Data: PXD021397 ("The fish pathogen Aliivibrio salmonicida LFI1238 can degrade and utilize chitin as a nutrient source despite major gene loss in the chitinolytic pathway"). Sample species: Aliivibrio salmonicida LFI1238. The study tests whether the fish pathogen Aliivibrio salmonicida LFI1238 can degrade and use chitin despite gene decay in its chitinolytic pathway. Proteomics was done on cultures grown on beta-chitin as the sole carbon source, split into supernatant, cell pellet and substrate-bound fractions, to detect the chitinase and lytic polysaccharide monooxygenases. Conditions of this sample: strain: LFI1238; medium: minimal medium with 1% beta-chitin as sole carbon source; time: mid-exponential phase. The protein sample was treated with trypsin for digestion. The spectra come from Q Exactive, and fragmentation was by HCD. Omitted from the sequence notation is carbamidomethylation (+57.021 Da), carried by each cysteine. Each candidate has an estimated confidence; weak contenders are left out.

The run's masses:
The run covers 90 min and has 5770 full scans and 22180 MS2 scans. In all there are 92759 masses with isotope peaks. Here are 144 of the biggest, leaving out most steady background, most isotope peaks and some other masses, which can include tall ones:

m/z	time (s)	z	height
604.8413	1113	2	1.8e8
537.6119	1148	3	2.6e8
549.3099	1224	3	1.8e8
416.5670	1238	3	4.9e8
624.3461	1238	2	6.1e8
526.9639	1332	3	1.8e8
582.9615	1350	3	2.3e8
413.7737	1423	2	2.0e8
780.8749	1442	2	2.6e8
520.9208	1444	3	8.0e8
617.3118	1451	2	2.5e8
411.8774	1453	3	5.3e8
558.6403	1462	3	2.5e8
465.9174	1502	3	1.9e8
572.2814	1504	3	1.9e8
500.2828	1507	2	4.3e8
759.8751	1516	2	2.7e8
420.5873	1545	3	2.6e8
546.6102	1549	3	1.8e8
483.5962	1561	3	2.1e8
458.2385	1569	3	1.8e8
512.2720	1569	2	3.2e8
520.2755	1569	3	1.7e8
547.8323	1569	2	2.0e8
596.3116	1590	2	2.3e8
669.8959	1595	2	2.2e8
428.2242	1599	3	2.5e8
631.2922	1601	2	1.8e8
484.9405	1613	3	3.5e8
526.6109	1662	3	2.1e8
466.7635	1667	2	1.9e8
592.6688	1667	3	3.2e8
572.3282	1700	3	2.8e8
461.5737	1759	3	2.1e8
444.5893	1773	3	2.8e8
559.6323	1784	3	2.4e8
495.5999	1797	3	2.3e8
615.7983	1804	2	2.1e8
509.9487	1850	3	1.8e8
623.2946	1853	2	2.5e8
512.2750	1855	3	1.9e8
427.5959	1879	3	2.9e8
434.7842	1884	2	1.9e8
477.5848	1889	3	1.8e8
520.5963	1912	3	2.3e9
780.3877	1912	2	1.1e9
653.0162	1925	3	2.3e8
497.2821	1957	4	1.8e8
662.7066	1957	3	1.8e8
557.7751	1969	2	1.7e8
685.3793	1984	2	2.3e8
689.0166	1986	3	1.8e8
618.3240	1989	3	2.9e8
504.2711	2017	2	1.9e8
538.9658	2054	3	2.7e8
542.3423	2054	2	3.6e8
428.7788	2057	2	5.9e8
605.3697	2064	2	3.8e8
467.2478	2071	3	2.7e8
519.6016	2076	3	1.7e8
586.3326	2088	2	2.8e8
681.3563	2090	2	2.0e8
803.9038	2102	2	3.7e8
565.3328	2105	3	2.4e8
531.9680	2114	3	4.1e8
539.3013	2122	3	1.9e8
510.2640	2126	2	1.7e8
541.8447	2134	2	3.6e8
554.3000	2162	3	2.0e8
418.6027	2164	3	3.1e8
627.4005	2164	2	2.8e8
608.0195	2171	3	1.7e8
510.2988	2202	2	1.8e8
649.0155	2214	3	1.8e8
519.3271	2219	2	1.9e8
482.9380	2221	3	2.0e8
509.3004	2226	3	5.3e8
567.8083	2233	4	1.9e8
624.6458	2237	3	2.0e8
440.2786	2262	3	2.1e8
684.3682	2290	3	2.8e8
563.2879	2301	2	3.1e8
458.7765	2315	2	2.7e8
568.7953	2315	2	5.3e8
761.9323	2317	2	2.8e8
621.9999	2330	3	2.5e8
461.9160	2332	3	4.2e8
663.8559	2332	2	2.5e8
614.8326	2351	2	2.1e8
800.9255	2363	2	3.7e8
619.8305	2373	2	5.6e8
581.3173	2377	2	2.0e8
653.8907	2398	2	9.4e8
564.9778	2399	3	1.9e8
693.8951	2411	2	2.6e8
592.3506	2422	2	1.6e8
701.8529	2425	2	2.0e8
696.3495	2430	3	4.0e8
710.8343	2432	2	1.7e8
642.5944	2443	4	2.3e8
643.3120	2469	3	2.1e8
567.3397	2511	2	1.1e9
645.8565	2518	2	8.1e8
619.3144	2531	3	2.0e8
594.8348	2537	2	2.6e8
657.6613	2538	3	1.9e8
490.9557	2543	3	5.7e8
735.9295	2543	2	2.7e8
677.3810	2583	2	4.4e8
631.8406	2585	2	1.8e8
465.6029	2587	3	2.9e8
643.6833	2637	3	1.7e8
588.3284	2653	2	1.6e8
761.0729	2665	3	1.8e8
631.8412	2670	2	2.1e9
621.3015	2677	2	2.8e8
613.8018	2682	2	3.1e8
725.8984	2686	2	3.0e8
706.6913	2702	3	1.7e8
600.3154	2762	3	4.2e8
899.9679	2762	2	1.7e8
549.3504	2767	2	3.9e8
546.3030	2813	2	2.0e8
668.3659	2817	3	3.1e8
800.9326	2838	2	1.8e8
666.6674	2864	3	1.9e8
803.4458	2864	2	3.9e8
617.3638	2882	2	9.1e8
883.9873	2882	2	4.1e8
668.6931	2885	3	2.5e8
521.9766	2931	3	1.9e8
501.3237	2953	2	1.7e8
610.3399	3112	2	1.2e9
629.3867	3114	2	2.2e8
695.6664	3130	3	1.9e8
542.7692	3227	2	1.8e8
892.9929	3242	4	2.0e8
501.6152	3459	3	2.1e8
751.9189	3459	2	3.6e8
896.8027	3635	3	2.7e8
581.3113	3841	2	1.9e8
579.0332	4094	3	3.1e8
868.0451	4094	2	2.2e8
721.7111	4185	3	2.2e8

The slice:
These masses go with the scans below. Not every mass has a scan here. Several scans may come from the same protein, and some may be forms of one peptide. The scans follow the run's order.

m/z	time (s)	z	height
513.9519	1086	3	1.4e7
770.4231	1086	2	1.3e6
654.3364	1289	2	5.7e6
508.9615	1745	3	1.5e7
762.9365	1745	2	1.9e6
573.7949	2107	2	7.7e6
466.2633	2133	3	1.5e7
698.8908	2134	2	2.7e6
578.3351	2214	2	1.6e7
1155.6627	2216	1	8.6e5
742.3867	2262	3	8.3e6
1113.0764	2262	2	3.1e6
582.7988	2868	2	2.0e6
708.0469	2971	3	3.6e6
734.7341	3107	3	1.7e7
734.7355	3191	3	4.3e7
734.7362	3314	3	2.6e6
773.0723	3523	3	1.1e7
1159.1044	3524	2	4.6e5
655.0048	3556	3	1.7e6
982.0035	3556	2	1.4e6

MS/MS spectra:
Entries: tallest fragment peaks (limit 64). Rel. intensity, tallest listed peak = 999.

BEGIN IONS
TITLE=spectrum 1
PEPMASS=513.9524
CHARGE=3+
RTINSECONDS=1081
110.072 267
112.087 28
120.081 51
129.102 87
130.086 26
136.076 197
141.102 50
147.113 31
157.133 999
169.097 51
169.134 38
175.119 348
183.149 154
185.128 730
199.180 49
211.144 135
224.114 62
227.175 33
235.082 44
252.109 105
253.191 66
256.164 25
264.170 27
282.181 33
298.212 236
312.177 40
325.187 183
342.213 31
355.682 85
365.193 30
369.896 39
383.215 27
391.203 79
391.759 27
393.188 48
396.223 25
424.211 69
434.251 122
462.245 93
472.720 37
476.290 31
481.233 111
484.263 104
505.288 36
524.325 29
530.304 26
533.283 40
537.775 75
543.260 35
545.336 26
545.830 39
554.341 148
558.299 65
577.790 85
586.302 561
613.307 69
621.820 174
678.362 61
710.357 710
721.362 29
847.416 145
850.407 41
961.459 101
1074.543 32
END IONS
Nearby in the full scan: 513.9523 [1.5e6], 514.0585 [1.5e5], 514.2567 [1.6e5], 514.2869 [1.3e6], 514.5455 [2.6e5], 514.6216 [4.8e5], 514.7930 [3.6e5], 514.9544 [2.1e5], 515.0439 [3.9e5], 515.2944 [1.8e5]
Ions assigned: 175.119 [y1 +R] | 312.177 [y2 +H] | 383.215 [y3 +A] | 484.263 [y4 +T] | 613.307 [y5 +E] | 710.357 [y6 +P] | 355.682 [y6^2] | 847.416 [y7 +H] | 424.211 [y7^2] | 961.459 [y8 +N] | 481.233 [y8^2] | 1074.543 [y9 +L] | 537.775 [y9^2] | 586.302 [y10^2 +P] | 621.820 [y11^2 +A] | 678.362 [y12^2 +L] | 185.128 [b2 +AL] | 298.212 [b3 +L] | 472.720 [y8-NH3^2] | 577.790 [y10-NH3^2] | 157.133 [a2] | 141.102 [int(AP-CO)] | 169.097 [int(AP)] | 183.149 [int(PL-CO)] | 199.180 [int(LL-CO)] | 211.144 [int(PL)] | 224.114 [int(NH-CO)] | 227.175 [int(LL)] | 252.109 [int(NH)] | 282.181 [int(LAP)] | 325.187 [int(PLN)] | 365.193 [int(LNH)] | 396.223 [int(APLN)] | 462.245 [int(PLNH)] | 110.072 [immonium H] | 112.087 [immonium R-NH3]
Peptide candidates:
1. ALLAPLNHPETAHR, probability 0.99

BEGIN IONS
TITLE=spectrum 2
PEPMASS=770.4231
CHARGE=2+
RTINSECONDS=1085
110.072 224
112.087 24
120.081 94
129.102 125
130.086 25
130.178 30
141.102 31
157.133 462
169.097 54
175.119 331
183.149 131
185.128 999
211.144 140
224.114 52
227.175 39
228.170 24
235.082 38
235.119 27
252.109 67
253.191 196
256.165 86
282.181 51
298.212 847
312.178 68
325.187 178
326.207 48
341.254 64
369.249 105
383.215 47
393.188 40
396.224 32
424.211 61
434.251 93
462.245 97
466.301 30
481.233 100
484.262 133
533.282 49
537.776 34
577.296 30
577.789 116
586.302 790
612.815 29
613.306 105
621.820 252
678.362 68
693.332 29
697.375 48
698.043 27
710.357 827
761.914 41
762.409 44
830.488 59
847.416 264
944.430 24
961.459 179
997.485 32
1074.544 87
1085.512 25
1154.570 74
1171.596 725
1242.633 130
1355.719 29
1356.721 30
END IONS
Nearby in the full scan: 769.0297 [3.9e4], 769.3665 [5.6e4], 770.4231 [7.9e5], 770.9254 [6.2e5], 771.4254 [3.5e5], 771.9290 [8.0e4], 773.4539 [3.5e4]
The same neutral mass as scan 1, in a different charge state and at about the same time. The peaks in common include that scan's y7^2, y8, y8^2, y9, y9^2, y10^2, y11^2 and y12^2.
Ions assigned: 175.119 [y1 +R] | 312.178 [y2 +H] | 383.215 [y3 +A] | 484.262 [y4 +T] | 613.306 [y5 +E] | 710.357 [y6 +P] | 847.416 [y7 +H] | 424.211 [y7^2] | 961.459 [y8 +N] | 481.233 [y8^2] | 1074.544 [y9 +L] | 537.776 [y9^2] | 1171.596 [y10 +P] | 586.302 [y10^2] | 1242.633 [y11 +A] | 621.820 [y11^2] | 1355.719 [y12 +L] | 678.362 [y12^2] | 185.128 [b2 +AL] | 298.212 [b3 +L] | 369.249 [b4 +A] | 466.301 [b5 +P] | 830.488 [b8 +LNH] | 693.332 [y6-NH3] | 944.430 [y8-NH3] | 1154.570 [y10-NH3] | 577.296 [y10-H2O^2] | 577.789 [y10-NH3^2] | 612.815 [y11-H2O^2] | 157.133 [a2] | 341.254 [a4] | 761.914 [prec-NH3^2] | 141.102 [int(AP-CO)] | 169.097 [int(AP)] | 183.149 [int(PL-CO)] | 211.144 [int(PL)] | 224.114 [int(NH-CO)] | 227.175 [int(LL)] | 235.119 [int(HP)] | 252.109 [int(NH)] | 282.181 [int(LAP)] | 325.187 [int(PLN)] | 396.224 [int(APLN)] | 462.245 [int(PLNH)] | 110.072 [immonium H] | 112.087 [immonium R-NH3] | 762.409 [prec-NH3^2 isotope] | 1356.721 [y12 isotope]
Peptide candidates:
1. ALLAPLNHPETAHR, probability 0.99

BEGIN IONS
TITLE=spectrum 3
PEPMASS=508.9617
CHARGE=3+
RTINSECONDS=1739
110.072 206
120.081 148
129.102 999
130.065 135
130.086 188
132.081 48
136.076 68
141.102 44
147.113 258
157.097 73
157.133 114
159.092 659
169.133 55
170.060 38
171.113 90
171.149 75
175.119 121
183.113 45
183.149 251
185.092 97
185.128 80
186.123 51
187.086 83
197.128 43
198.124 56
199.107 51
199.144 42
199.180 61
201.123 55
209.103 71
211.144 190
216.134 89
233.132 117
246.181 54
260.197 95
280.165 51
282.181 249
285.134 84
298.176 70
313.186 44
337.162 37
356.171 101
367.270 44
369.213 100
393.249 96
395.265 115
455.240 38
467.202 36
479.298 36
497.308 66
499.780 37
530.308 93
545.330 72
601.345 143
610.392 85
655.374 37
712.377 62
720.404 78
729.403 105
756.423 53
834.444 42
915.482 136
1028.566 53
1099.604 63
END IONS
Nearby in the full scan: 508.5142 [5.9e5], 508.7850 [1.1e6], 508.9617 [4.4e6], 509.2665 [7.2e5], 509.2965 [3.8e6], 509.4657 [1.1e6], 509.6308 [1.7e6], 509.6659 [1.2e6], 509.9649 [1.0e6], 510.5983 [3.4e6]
Ions assigned: 147.113 [y1 +K] | 246.181 [y2 +V] | 393.249 [y3 +F] | 197.128 [y3^2] | 530.308 [y4 +H] | 601.345 [y5 +A] | 729.403 [y6 +Q] | 915.482 [y7 +W] | 1028.566 [y8 +L] | 1099.604 [y9 +A] | 655.374 [y11^2 +PL] | 216.134 [b2 +KS] | 313.186 [b3 +P] | 157.097 [b3^2] | 497.308 [b5 +LA] | 610.392 [b6 +L] | 129.102 [y1-H2O] | 130.086 [y1-NH3] | 712.377 [y6-NH3] | 198.124 [b2-H2O] | 199.107 [b2-NH3] | 479.298 [b5-H2O] | 157.133 [int(LA-CO)] | 183.149 [int(PL-CO)] | 185.092 [int(SP)] | 185.128 [int(LA)] | 209.103 [int(AH)] | 211.144 [int(PL)] | 280.165 [int(SPL-H2O)] | 282.181 [int(PLA)] | 285.134 [int(HF)] | 298.176 [int(SPL)] | 337.162 [int(QAH)] | 356.171 [int(AHF)] | 369.213 [int(SPLA)] | 395.265 [int(PLAL)] | 455.240 [int(AHFV)] | 110.072 [immonium H] | 120.081 [immonium F] | 159.092 [immonium W]
Peptide candidates:
1. KSPLALWQAHFVK, probability 0.99

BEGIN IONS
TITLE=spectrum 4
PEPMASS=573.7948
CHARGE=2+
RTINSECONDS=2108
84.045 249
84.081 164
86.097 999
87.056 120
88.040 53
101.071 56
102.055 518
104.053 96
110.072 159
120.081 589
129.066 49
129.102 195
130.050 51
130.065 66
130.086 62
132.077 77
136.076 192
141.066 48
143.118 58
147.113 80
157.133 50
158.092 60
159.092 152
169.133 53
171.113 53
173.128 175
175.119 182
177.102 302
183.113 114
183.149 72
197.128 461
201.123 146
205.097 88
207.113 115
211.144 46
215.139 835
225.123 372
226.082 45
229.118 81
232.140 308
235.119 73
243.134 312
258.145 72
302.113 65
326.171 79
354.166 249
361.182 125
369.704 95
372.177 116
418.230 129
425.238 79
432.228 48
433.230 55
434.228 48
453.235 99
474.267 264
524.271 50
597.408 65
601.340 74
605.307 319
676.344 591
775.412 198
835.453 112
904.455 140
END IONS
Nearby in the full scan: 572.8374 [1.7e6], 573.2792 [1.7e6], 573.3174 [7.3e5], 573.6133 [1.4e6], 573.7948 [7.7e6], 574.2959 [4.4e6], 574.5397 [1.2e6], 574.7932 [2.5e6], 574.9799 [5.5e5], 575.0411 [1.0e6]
Ions assigned: 175.119 [y1 +R] | 232.140 [y2 +G] | 361.182 [y3 +E] | 474.267 [y4 +L] | 605.307 [y5 +M] | 676.344 [y6 +A] | 775.412 [y7 +V] | 904.455 [y8 +E] | 243.134 [b2 +EL] | 372.177 [b3 +E] | 158.092 [y1-NH3] | 225.123 [b2-H2O] | 354.166 [b3-H2O] | 453.235 [b4-H2O] | 524.271 [b5-H2O] | 102.055 [a1] | 215.139 [a2] | 143.118 [int(VA-CO)] | 171.113 [int(VA)] | 201.123 [int(EV-CO)] | 229.118 [int(EV)] | 84.045 [immonium E-H2O] | 86.097 [immonium L/I] | 104.053 [immonium M]
Peptide candidates:
1. ELEVAMLEGR, probability 0.99

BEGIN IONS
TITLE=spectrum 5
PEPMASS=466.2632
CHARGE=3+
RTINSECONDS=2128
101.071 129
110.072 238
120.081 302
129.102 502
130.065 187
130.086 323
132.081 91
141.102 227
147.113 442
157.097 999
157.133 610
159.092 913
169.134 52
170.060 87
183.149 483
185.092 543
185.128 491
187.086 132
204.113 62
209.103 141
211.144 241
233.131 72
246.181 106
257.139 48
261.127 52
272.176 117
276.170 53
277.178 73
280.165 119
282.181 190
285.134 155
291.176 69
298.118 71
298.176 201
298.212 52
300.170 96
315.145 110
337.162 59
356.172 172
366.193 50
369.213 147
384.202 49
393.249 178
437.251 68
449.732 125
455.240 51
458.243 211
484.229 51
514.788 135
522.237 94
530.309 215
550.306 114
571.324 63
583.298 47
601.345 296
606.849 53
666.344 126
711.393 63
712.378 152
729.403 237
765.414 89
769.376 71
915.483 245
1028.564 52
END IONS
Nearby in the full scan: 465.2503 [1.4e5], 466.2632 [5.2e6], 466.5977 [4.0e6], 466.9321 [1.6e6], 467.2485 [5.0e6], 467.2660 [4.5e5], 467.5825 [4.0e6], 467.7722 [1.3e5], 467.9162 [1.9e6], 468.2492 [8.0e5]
Relative to scan 3, this peptide measures about 128.10 Da lighter. Recurring here: scan 3's y1, y2, y3, y4, y5, y6, y7 and y8. Shifted by that mass: that scan's b3 to 185.092 (b2 here), b5 to 369.213 (b4 here).
Ions assigned: 147.113 [y1 +K] | 246.181 [y2 +V] | 393.249 [y3 +F] | 530.309 [y4 +H] | 601.345 [y5 +A] | 729.403 [y6 +Q] | 915.483 [y7 +W] | 458.243 [y7^2] | 1028.564 [y8 +L] | 514.788 [y8^2] | 550.306 [y9^2 +A] | 606.849 [y10^2 +L] | 437.251 [y11^3 +P] | 185.092 [b2 +SP] | 298.176 [b3 +L] | 369.213 [b4 +A] | 129.102 [y1-H2O] | 130.086 [y1-NH3] | 712.378 [y6-NH3] | 449.732 [y7-NH3^2] | 280.165 [b3-H2O] | 157.097 [a2] | 157.133 [int(LA-CO)] | 183.149 [int(PL-CO)] | 185.128 [int(LA)] | 209.103 [int(AH)] | 211.144 [int(PL)] | 257.139 [int(HF-CO)] | 272.176 [int(LW-CO)] | 282.181 [int(PLA)] | 285.134 [int(HF)] | 298.212 [int(LAL)] | 300.170 [int(LW)] | 315.145 [int(WQ)] | 337.162 [int(QAH)] | 356.172 [int(AHF)] | 384.202 [int(HFV)] | 455.240 [int(AHFV)] | 484.229 [int(QAHF)] | 101.071 [immonium Q] | 110.072 [immonium H] | 120.081 [immonium F] | 159.092 [immonium W]
Peptide candidates:
1. SPLALWQAHFVK, probability 0.99

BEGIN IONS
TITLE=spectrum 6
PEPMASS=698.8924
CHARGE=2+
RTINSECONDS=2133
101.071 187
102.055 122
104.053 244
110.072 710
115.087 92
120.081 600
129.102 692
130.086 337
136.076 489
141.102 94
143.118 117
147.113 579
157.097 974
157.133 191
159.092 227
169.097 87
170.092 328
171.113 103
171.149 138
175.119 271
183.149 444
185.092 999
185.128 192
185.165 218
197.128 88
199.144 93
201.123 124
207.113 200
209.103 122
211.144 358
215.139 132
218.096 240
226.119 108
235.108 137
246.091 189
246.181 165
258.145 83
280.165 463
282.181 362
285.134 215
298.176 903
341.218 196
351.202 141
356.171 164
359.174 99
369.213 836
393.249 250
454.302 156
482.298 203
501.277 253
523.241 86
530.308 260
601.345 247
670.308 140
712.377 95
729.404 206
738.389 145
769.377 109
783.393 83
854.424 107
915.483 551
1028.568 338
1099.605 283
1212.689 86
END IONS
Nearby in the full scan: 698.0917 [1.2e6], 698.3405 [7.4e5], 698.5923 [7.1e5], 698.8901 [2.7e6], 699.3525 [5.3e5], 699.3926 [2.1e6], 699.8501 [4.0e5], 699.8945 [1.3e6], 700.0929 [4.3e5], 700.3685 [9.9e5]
The same neutral mass as scan 5, at another charge and at about the same time. Shared peaks include that scan's y1, y2, y3, y4, y5, y6, y7 and y8.
Ions assigned: 147.113 [y1 +K] | 246.181 [y2 +V] | 393.249 [y3 +F] | 530.308 [y4 +H] | 601.345 [y5 +A] | 729.404 [y6 +Q] | 915.483 [y7 +W] | 1028.568 [y8 +L] | 1099.605 [y9 +A] | 1212.689 [y10 +L] | 185.092 [b2 +SP] | 298.176 [b3 +L] | 369.213 [b4 +A] | 482.298 [b5 +L] | 129.102 [y1-H2O] | 130.086 [y1-NH3] | 712.377 [y6-NH3] | 280.165 [b3-H2O] | 351.202 [b4-H2O] | 157.097 [a2] | 341.218 [a4] | 454.302 [a5] | 157.133 [int(LA-CO)] | 183.149 [int(PL-CO)] | 185.128 [int(LA)] | 209.103 [int(AH)] | 211.144 [int(PL)] | 282.181 [int(PLA)] | 285.134 [int(HF)] | 356.171 [int(AHF)] | 523.241 [int(WQAH)] | 101.071 [immonium Q] | 110.072 [immonium H] | 120.081 [immonium F] | 159.092 [immonium W]
Peptide candidates:
1. SPLALWQAHFVK, probability 0.99

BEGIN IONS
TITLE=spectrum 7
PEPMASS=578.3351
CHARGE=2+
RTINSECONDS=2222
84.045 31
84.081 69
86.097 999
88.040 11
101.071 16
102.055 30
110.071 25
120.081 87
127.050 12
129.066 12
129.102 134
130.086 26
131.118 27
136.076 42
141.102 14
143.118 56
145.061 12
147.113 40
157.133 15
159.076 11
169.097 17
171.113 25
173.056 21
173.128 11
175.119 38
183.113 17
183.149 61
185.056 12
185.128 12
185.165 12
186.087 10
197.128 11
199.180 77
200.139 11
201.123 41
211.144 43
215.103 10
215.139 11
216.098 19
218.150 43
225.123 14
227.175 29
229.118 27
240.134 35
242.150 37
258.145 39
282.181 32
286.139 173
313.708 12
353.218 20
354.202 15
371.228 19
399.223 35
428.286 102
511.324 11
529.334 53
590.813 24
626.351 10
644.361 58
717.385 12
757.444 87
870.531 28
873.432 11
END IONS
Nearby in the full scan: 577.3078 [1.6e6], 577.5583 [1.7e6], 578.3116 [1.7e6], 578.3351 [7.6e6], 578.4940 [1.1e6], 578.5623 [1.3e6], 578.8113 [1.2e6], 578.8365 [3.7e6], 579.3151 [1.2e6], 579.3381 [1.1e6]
Ions assigned: 147.113 [y1 +K] | 218.150 [y2 +A] | 428.286 [y4 +PL] | 529.334 [y5 +T] | 644.361 [y6 +D] | 757.444 [y7 +L] | 870.531 [y8 +I] | 173.056 [b2 +GD] | 286.139 [b3 +I] | 399.223 [b4 +I] | 129.102 [y1-H2O] | 130.086 [y1-NH3] | 200.139 [y2-H2O] | 201.123 [y2-NH3] | 511.324 [y5-H2O] | 626.351 [y6-H2O] | 145.061 [a2] | 258.145 [a3] | 371.228 [a4] | 157.133 [int(LA-CO)] | 183.149 [int(PL-CO)] | 185.128 [int(LA)] | 199.180 [int(II-CO)] | 211.144 [int(PL)] | 227.175 [int(II)] | 229.118 [int(DI)] | 282.181 [int(PLA)] | 84.081 [immonium K-NH3] | 86.097 [immonium L/I] | 88.040 [immonium D]
Peptide candidates:
1. GDIILDTPLAK, probability 0.99

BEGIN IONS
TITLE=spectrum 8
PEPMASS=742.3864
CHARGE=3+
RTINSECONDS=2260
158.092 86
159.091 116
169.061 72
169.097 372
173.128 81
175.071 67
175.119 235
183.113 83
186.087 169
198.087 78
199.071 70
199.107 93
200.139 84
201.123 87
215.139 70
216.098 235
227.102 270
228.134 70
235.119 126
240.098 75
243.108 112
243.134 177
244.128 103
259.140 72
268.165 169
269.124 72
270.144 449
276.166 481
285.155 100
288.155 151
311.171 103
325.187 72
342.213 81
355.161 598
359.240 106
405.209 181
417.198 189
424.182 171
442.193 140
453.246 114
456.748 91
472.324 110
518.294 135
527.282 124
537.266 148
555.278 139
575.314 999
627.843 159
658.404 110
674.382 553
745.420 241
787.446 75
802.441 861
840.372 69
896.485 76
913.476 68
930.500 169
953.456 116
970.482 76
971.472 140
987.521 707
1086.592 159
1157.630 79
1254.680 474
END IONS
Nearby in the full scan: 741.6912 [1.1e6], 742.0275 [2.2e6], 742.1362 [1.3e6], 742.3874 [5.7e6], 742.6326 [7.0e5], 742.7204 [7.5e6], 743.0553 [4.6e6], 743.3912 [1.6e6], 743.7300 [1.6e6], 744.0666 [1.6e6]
Ions assigned: 175.119 [y1 +R] | 276.166 [y2 +T] | 405.209 [y3 +E] | 518.294 [y4 +I] | 575.314 [y5 +G] | 674.382 [y6 +V] | 745.420 [y7 +A] | 802.441 [y8 +G] | 930.500 [y9 +Q] | 987.521 [y10 +G] | 1086.592 [y11 +V] | 1157.630 [y12 +A] | 1254.680 [y13 +P] | 627.843 [y13^2] | 175.071 [b2 +SS] | 288.155 [b3 +I] | 417.198 [b4 +E] | 971.472 [b9] | 158.092 [y1-NH3] | 259.140 [y2-NH3] | 913.476 [y9-NH3] | 456.748 [y9-H2O^2] | 270.144 [b3-H2O] | 840.372 [b8-H2O] | 953.456 [b9-H2O] | 169.097 [int(PA)] | 173.128 [int(SI-CO)] | 183.113 [int(SI-H2O)] | 186.087 [int(GQ)] | 198.087 [int(QS-H2O)] | 199.107 [int(EP-CO)] | 201.123 [int(SI)] | 215.139 [int(IE-CO)] | 216.098 [int(QS)] | 227.102 [int(EP)] | 228.134 [int(AVG)] | 243.108 [int(GQG)] | 243.134 [int(IE)] | 268.165 [int(PAV)] | 285.155 [int(VGQ)] | 325.187 [int(PAVG)] | 355.161 [int(PEQ)] | 442.193 [int(PEQS)] | 453.246 [int(PAVGQ)] | 555.278 [int(PEQSL)]
Peptide candidates:
1. SSIEPEQSLPAVGQGAVGIETR, probability 0.99

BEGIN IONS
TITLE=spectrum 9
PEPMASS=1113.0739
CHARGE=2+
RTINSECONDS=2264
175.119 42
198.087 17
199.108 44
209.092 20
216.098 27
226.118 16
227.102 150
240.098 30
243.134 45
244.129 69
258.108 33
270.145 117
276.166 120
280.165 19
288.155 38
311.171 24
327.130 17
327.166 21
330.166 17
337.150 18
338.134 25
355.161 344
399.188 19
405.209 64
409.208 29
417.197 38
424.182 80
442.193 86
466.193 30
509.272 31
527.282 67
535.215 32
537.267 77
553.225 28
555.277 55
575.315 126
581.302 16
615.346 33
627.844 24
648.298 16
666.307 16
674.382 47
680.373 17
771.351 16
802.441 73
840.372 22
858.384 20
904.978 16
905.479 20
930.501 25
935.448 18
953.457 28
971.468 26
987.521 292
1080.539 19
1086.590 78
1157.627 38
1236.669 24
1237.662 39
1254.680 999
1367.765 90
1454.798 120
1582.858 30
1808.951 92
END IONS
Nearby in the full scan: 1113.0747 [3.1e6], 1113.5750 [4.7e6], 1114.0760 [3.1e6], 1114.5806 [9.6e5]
The same neutral mass as scan 8, at another charge and at about the same time. Recurring here: that scan's y6, y8, y9, y10, y11, y12, y13 and y13^2.
Ions assigned: 175.119 [y1 +R] | 276.166 [y2 +T] | 405.209 [y3 +E] | 575.315 [y5 +GI] | 674.382 [y6 +V] | 802.441 [y8 +GA] | 930.501 [y9 +Q] | 987.521 [y10 +G] | 1086.590 [y11 +V] | 1157.627 [y12 +A] | 1254.680 [y13 +P] | 627.844 [y13^2] | 1367.765 [y14 +L] | 1454.798 [y15 +S] | 1582.858 [y16 +Q] | 1808.951 [y18 +PE] | 904.978 [y18^2] | 288.155 [b3 +SSI] | 417.197 [b4 +E] | 771.351 [b7 +PEQ] | 858.384 [b8 +S] | 971.468 [b9 +L] | 1236.669 [y13-H2O] | 1237.662 [y13-NH3] | 270.145 [b3-H2O] | 399.188 [b4-H2O] | 840.372 [b8-H2O] | 953.457 [b9-H2O] | 198.087 [int(QS-H2O)] | 199.108 [int(EP-CO)] | 209.092 [int(EP-H2O)] | 216.098 [int(QS)] | 227.102 [int(EP)] | 240.098 [int(EQ-H2O)] | 243.134 [int(IE)] | 258.108 [int(EQ)] | 330.166 [int(SIE)] | 337.150 [int(PEQ-H2O)] | 355.161 [int(PEQ)] | 442.193 [int(PEQS)] | 555.277 [int(PEQSL)] | 905.479 [y18^2 isotope]
Peptide candidates:
1. SSIEPEQSLPAVGQGAVGIETR, probability 0.99

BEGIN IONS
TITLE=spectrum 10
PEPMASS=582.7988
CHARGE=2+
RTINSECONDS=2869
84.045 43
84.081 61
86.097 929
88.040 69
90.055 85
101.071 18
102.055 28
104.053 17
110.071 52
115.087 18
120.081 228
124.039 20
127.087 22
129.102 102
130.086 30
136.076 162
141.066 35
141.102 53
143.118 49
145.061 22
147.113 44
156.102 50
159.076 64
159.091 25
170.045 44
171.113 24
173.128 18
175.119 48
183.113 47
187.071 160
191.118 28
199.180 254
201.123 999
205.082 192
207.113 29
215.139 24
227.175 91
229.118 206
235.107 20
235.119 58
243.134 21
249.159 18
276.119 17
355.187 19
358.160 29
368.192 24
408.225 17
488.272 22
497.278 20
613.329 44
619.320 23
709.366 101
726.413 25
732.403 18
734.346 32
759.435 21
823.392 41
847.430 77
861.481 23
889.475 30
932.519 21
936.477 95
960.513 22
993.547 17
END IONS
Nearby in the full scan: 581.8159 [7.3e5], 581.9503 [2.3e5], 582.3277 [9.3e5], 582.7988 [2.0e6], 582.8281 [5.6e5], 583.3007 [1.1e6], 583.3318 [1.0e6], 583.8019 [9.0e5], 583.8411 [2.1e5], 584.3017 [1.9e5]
Ions assigned: 90.055 [y1 +A] | 205.082 [y2 +D] | 276.119 [y3 +A] | 823.392 [y7] | 936.477 [y8 +L] | 229.118 [b2 +DI] | 613.329 [b5 +LDR] | 726.413 [b6 +L] | 889.475 [b7 +Y] | 960.513 [b8 +A] | 187.071 [y2-H2O] | 88.040 [a1] | 201.123 [a2] | 861.481 [a7] | 932.519 [a8] | 199.180 [int(IL-CO)] | 207.113 [int(YA-CO)] | 227.175 [int(IL)] | 235.107 [int(YA)] | 86.097 [immonium L/I] | 136.076 [immonium Y]
Peptide candidates:
1. DILDRLYADA, probability 0.99

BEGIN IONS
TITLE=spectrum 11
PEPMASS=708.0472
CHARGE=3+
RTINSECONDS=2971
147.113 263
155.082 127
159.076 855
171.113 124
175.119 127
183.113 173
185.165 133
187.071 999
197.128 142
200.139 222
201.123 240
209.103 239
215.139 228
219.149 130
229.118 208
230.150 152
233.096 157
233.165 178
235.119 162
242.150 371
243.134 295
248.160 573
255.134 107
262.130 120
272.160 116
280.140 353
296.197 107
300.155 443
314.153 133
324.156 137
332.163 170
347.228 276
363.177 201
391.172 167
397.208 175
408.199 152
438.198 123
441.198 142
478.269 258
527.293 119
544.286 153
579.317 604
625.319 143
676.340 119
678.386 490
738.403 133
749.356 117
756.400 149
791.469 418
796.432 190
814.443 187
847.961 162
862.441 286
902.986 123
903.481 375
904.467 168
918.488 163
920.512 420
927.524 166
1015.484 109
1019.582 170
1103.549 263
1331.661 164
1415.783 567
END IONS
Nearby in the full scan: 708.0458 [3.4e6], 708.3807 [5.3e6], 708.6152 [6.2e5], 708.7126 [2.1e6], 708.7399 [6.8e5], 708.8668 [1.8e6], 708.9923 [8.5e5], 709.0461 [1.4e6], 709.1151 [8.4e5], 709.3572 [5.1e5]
Ions assigned: 147.113 [y1 +K] | 248.160 [y2 +T] | 347.228 [y3 +V] | 478.269 [y4 +M] | 579.317 [y5 +T] | 678.386 [y6 +V] | 791.469 [y7 +L] | 920.512 [y8 +E] | 1019.582 [y9 +V] | 1415.783 [y13] | 847.961 [y16^2 +AAH] | 187.071 [b2 +DA] | 300.155 [b3 +L] | 1103.549 [b11] | 1331.661 [b13 +VE] | 230.150 [y2-H2O] | 903.481 [y8-NH3] | 902.986 [y17-H2O^2] | 159.076 [a2] | 272.160 [a3] | 155.082 [int(PG)] | 171.113 [int(GL)] | 183.113 [int(VT-H2O)] | 201.123 [int(VT)] | 209.103 [int(AH)] | 215.139 [int(LE-CO)] | 229.118 [int(EV)] | 233.096 [int(TM)] | 235.119 [int(HP)] | 242.150 [int(LQ)] | 243.134 [int(LE)] | 280.140 [int(AAH)] | 314.153 [int(VTM-H2O)] | 332.163 [int(VTM)] | 363.177 [int(AHPG)] | 397.208 [int(PGLE)] | 408.199 [int(QAAH)] | 625.319 [int(PGLEVE)]
Peptide candidates:
1. DALQAAHPGLEVELVTMVTK, probability 0.99

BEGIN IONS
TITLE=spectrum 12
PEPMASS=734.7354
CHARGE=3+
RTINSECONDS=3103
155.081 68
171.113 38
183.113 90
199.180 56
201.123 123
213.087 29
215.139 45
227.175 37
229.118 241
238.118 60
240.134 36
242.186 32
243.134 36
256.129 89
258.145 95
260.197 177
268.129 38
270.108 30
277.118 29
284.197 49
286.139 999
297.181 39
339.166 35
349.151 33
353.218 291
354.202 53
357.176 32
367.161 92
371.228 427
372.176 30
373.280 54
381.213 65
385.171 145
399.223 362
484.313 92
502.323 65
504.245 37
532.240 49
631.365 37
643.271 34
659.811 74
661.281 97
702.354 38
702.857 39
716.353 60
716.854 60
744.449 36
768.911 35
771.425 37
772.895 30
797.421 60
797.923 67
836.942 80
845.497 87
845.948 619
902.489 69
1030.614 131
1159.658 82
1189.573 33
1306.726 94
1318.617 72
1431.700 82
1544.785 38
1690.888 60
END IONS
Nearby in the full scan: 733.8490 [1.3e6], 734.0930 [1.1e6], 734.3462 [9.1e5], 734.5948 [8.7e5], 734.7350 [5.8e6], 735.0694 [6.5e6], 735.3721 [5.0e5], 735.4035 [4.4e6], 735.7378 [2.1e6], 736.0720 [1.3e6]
Ions assigned: nothing assigned
Peptide candidates: no reliable match

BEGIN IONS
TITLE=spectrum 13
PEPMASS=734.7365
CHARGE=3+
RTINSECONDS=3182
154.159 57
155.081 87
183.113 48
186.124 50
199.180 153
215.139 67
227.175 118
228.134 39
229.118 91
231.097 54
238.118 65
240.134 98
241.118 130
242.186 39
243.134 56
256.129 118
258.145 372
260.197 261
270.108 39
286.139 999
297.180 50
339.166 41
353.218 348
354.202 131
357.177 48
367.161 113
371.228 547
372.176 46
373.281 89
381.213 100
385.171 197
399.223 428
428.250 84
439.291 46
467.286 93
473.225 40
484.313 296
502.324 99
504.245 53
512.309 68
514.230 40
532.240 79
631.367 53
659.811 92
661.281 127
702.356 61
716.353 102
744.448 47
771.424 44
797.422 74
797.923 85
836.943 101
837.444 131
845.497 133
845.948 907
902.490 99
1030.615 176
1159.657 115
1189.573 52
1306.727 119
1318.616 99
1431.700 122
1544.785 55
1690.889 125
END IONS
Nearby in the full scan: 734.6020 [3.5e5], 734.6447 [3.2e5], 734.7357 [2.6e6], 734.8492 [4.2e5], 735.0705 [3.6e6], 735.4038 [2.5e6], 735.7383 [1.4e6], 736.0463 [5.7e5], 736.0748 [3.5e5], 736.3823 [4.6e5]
Ions assigned: nothing assigned
Peptide candidates: no peptide assigned

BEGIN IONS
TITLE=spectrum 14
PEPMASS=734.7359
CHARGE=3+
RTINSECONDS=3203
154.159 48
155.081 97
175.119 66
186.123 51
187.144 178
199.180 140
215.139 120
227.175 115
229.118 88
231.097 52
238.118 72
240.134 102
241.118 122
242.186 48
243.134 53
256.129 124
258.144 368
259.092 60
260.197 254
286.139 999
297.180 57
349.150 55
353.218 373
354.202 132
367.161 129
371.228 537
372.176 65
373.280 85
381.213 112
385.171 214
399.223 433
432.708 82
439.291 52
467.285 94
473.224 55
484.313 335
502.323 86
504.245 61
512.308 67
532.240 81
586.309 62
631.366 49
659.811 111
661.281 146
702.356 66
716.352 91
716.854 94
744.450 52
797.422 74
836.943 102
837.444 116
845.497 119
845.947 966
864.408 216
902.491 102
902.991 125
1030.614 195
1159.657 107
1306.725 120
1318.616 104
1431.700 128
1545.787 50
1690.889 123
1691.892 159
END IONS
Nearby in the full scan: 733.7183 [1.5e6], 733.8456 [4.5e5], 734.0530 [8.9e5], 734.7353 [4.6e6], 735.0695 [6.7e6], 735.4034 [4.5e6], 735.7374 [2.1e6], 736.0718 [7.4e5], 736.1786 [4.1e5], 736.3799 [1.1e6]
Ions assigned: nothing assigned
Peptide candidates: unidentified

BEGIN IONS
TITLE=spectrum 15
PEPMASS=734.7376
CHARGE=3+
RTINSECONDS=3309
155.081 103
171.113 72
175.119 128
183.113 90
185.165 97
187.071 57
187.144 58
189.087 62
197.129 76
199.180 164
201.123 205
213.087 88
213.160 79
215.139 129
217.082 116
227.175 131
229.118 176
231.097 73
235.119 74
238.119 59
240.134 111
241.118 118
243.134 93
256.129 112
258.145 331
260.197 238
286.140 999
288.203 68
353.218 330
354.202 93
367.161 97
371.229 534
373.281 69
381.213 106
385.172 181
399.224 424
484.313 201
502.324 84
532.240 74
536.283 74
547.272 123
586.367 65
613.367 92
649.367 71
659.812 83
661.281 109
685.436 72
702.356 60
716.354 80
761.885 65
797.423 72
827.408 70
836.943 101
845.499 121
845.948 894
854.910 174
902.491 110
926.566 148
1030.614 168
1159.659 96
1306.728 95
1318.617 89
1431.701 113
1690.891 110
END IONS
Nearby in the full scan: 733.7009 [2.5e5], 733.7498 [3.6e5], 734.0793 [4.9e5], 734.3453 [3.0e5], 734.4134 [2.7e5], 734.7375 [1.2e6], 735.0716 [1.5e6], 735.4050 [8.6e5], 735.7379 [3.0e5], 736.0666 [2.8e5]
Ions assigned: 175.119 [y1 +R] | 288.203 [y2 +L] | 1318.617 [b10] | 659.812 [b10^2] | 1431.701 [b11 +L] | 716.354 [b11^2]
Peptide candidates:
1. QCQLKEYRPDLIIKELR, probability 0.30
2. anything else, probability 0.70

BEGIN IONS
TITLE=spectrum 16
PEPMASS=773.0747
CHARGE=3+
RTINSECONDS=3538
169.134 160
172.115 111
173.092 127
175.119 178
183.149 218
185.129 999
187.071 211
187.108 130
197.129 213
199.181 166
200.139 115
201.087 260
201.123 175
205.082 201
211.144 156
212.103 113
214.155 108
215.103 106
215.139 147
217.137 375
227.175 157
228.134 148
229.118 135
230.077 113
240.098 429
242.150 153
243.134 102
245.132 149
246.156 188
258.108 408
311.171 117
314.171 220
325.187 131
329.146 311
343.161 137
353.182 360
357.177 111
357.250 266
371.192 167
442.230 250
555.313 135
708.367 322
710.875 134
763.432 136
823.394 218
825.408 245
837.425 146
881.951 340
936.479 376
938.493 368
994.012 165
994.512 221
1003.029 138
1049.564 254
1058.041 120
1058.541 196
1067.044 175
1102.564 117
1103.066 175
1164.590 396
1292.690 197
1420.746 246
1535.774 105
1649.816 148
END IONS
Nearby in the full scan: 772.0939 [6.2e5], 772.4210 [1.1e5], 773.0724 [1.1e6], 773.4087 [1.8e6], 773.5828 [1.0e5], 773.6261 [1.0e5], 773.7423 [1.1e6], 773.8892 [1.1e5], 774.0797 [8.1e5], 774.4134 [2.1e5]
Relative to scan 10, the neutral mass is about 1152.62 Da heavier. The peaks in common include that scan's y2, y7 and y8.
Ions assigned: 205.082 [y2 +DA] | 708.367 [y6] | 823.394 [y7 +D] | 936.479 [y8 +L] | 1049.564 [y9 +I] | 1164.590 [y10 +D] | 1292.690 [y11 +K] | 1420.746 [y13 +GA] | 710.875 [y13^2] | 1535.774 [y14 +D] | 1649.816 [y15 +N] | 825.408 [y15^2] | 881.951 [y16^2 +L] | 938.493 [y17^2 +L] | 1067.044 [y19^2 +EQ] | 1102.564 [y20^2 +A] | 185.129 [b2 +LA] | 314.171 [b3 +E] | 442.230 [b4 +Q] | 555.313 [b5 +L] | 187.071 [y2-H2O] | 258.108 [y3-H2O] | 994.012 [y18-NH3^2] | 1058.041 [y19-H2O^2] | 1058.541 [y19-NH3^2] | 173.092 [int(AE-CO)] | 199.181 [int(LL-CO)] | 200.139 [int(AK)] | 201.087 [int(AE)] | 201.123 [int(DI-CO)] | 214.155 [int(QL-CO)] | 227.175 [int(LL)] | 228.134 [int(LN)] | 229.118 [int(DI)] | 230.077 [int(ND)] | 242.150 [int(QL)] | 329.146 [int(AEQ)] | 343.161 [int(LND)] | 353.182 [int(EQL-H2O)] | 371.192 [int(EQL)] | 994.512 [y18-NH3^2 isotope] | 1103.066 [y20^2 isotope]
Peptide candidates:
1. LAEQLLNDGAKDILDRLYADA, probability 0.99

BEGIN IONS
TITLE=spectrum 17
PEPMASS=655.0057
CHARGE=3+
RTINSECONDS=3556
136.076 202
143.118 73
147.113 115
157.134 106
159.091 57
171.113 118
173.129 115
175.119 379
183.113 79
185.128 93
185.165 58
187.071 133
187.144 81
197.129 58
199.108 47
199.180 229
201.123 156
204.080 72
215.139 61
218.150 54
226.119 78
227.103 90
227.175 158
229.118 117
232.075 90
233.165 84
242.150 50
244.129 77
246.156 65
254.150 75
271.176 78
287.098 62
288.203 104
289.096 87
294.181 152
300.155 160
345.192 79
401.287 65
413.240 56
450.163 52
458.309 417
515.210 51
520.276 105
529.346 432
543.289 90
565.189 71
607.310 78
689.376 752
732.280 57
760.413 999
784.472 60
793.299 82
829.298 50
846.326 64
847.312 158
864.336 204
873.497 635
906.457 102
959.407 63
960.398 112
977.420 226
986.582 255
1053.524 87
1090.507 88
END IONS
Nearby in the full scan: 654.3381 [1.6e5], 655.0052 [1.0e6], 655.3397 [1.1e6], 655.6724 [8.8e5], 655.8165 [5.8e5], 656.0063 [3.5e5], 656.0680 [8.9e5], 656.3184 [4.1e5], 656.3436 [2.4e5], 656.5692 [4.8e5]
Ions assigned: 175.119 [y1 +R] | 288.203 [y2 +I] | 401.287 [y3 +L] | 458.309 [y4 +G] | 529.346 [y5 +A] | 689.376 [y6 +C] | 345.192 [y6^2] | 760.413 [y7 +A] | 873.497 [y8 +L] | 986.582 [y9 +I] | 229.118 [b2 +LD] | 515.210 [b5 +DGN] | 793.299 [b7 +YD] | 864.336 [b8 +A] | 977.420 [b9 +I] | 1090.507 [b10 +I] | 271.176 [y2-NH3] | 846.326 [b8-H2O] | 847.312 [b8-NH3] | 959.407 [b9-H2O] | 960.398 [b9-NH3] | 201.123 [a2] | 143.118 [int(GL-CO)] | 157.134 [int(AI-CO)] | 171.113 [int(GL)] | 185.128 [int(AI)] | 187.071 [int(DA)] | 199.180 [int(II-CO)] | 204.080 [int(AC-CO)] | 227.175 [int(II)] | 232.075 [int(AC)] | 242.150 [int(AGL)] | 287.098 [int(DGN)] | 289.096 [int(CAG)] | 300.155 [int(DAI)] | 413.240 [int(DAII)] | 450.163 [int(DGNY)] | 136.076 [immonium Y]
Peptide candidates:
1. LDDGNYDAIILACAGLIR, probability 0.99

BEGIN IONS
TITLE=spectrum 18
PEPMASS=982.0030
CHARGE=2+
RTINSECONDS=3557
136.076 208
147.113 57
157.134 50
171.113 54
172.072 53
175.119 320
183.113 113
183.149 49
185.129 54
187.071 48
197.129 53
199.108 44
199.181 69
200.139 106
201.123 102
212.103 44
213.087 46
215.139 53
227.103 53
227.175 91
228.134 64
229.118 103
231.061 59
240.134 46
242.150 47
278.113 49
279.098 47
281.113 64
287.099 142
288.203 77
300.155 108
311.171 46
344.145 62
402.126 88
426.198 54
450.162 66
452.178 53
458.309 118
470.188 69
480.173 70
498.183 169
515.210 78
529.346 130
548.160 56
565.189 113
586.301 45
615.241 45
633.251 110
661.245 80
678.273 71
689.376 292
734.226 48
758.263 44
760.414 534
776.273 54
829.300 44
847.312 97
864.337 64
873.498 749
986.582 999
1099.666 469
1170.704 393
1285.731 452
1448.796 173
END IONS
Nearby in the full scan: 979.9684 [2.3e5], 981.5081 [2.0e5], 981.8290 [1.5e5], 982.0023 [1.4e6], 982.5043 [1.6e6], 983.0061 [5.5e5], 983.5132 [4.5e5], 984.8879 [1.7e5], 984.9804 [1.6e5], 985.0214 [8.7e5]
The same neutral mass as scan 17, in a different charge state and at about the same time. Recurring here: scan 17's y1, y2, y4, y5, y6, y7, y8 and y9.
Ions assigned: 175.119 [y1 +R] | 288.203 [y2 +I] | 458.309 [y4 +GL] | 529.346 [y5 +A] | 689.376 [y6 +C] | 760.414 [y7 +A] | 873.498 [y8 +L] | 986.582 [y9 +I] | 1099.666 [y10 +I] | 1170.704 [y11 +A] | 1285.731 [y12 +D] | 1448.796 [y13 +Y] | 229.118 [b2 +LD] | 344.145 [b3 +D] | 515.210 [b5 +GN] | 678.273 [b6 +Y] | 864.337 [b8 +DA] | 498.183 [b5-NH3] | 661.245 [b6-NH3] | 776.273 [b7-NH3] | 847.312 [b8-NH3] | 201.123 [a2] | 157.134 [int(AI-CO)] | 171.113 [int(GL)] | 172.072 [int(GN)] | 185.129 [int(AI)] | 187.071 [int(DA)] | 199.181 [int(II-CO)] | 227.175 [int(II)] | 231.061 [int(DD)] | 242.150 [int(AGL)] | 278.113 [int(NY)] | 279.098 [int(YD)] | 287.099 [int(DGN)] | 300.155 [int(DAI)] | 402.126 [int(DDGN)] | 450.162 [int(DGNY)] | 136.076 [immonium Y]
Peptide candidates:
1. LDDGNYDAIILACAGLIR, probability 0.99

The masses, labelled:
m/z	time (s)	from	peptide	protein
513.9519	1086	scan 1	ALLAPLNHPETAHR	hemC
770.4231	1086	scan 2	ALLAPLNHPETAHR	hemC
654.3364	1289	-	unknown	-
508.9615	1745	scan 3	KSPLALWQAHFVK	hemC
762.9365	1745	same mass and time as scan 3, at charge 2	KSPLALWQAHFVK	hemC
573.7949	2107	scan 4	ELEVAMLEGR	hemC
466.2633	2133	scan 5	SPLALWQAHFVK	hemC
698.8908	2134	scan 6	SPLALWQAHFVK	hemC
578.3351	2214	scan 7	GDIILDTPLAK	hemC
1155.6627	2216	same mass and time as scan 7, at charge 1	GDIILDTPLAK	hemC
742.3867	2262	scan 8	SSIEPEQSLPAVGQGAVGIETR	hemC
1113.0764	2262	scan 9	SSIEPEQSLPAVGQGAVGIETR	hemC
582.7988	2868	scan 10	DILDRLYADA	hemC
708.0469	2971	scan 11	DALQAAHPGLEVELVTMVTK	hemC
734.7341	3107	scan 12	unknown	-
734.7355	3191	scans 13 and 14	unknown	-
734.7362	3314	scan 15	QCQLKEYRPDLIIKELR (only a guess)	hemC, if the peptide is right
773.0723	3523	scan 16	LAEQLLNDGAKDILDRLYADA	hemC
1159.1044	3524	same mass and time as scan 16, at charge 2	LAEQLLNDGAKDILDRLYADA	hemC
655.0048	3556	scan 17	LDDGNYDAIILACAGLIR	hemC
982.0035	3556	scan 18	LDDGNYDAIILACAGLIR	hemC

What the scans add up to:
- Scans 1, 2, 3, 4, 5, 6, 7, 8, 9, 10, 11, 16, 17 and 18: 10 peptides of Porphobilinogen deaminase (hemC, B6EPK1). These scans cover residues 13-56, 66-75, 160-177, 186-207, 215-228 and 291-311 of its 311 residues. Scan 15 may belong here too.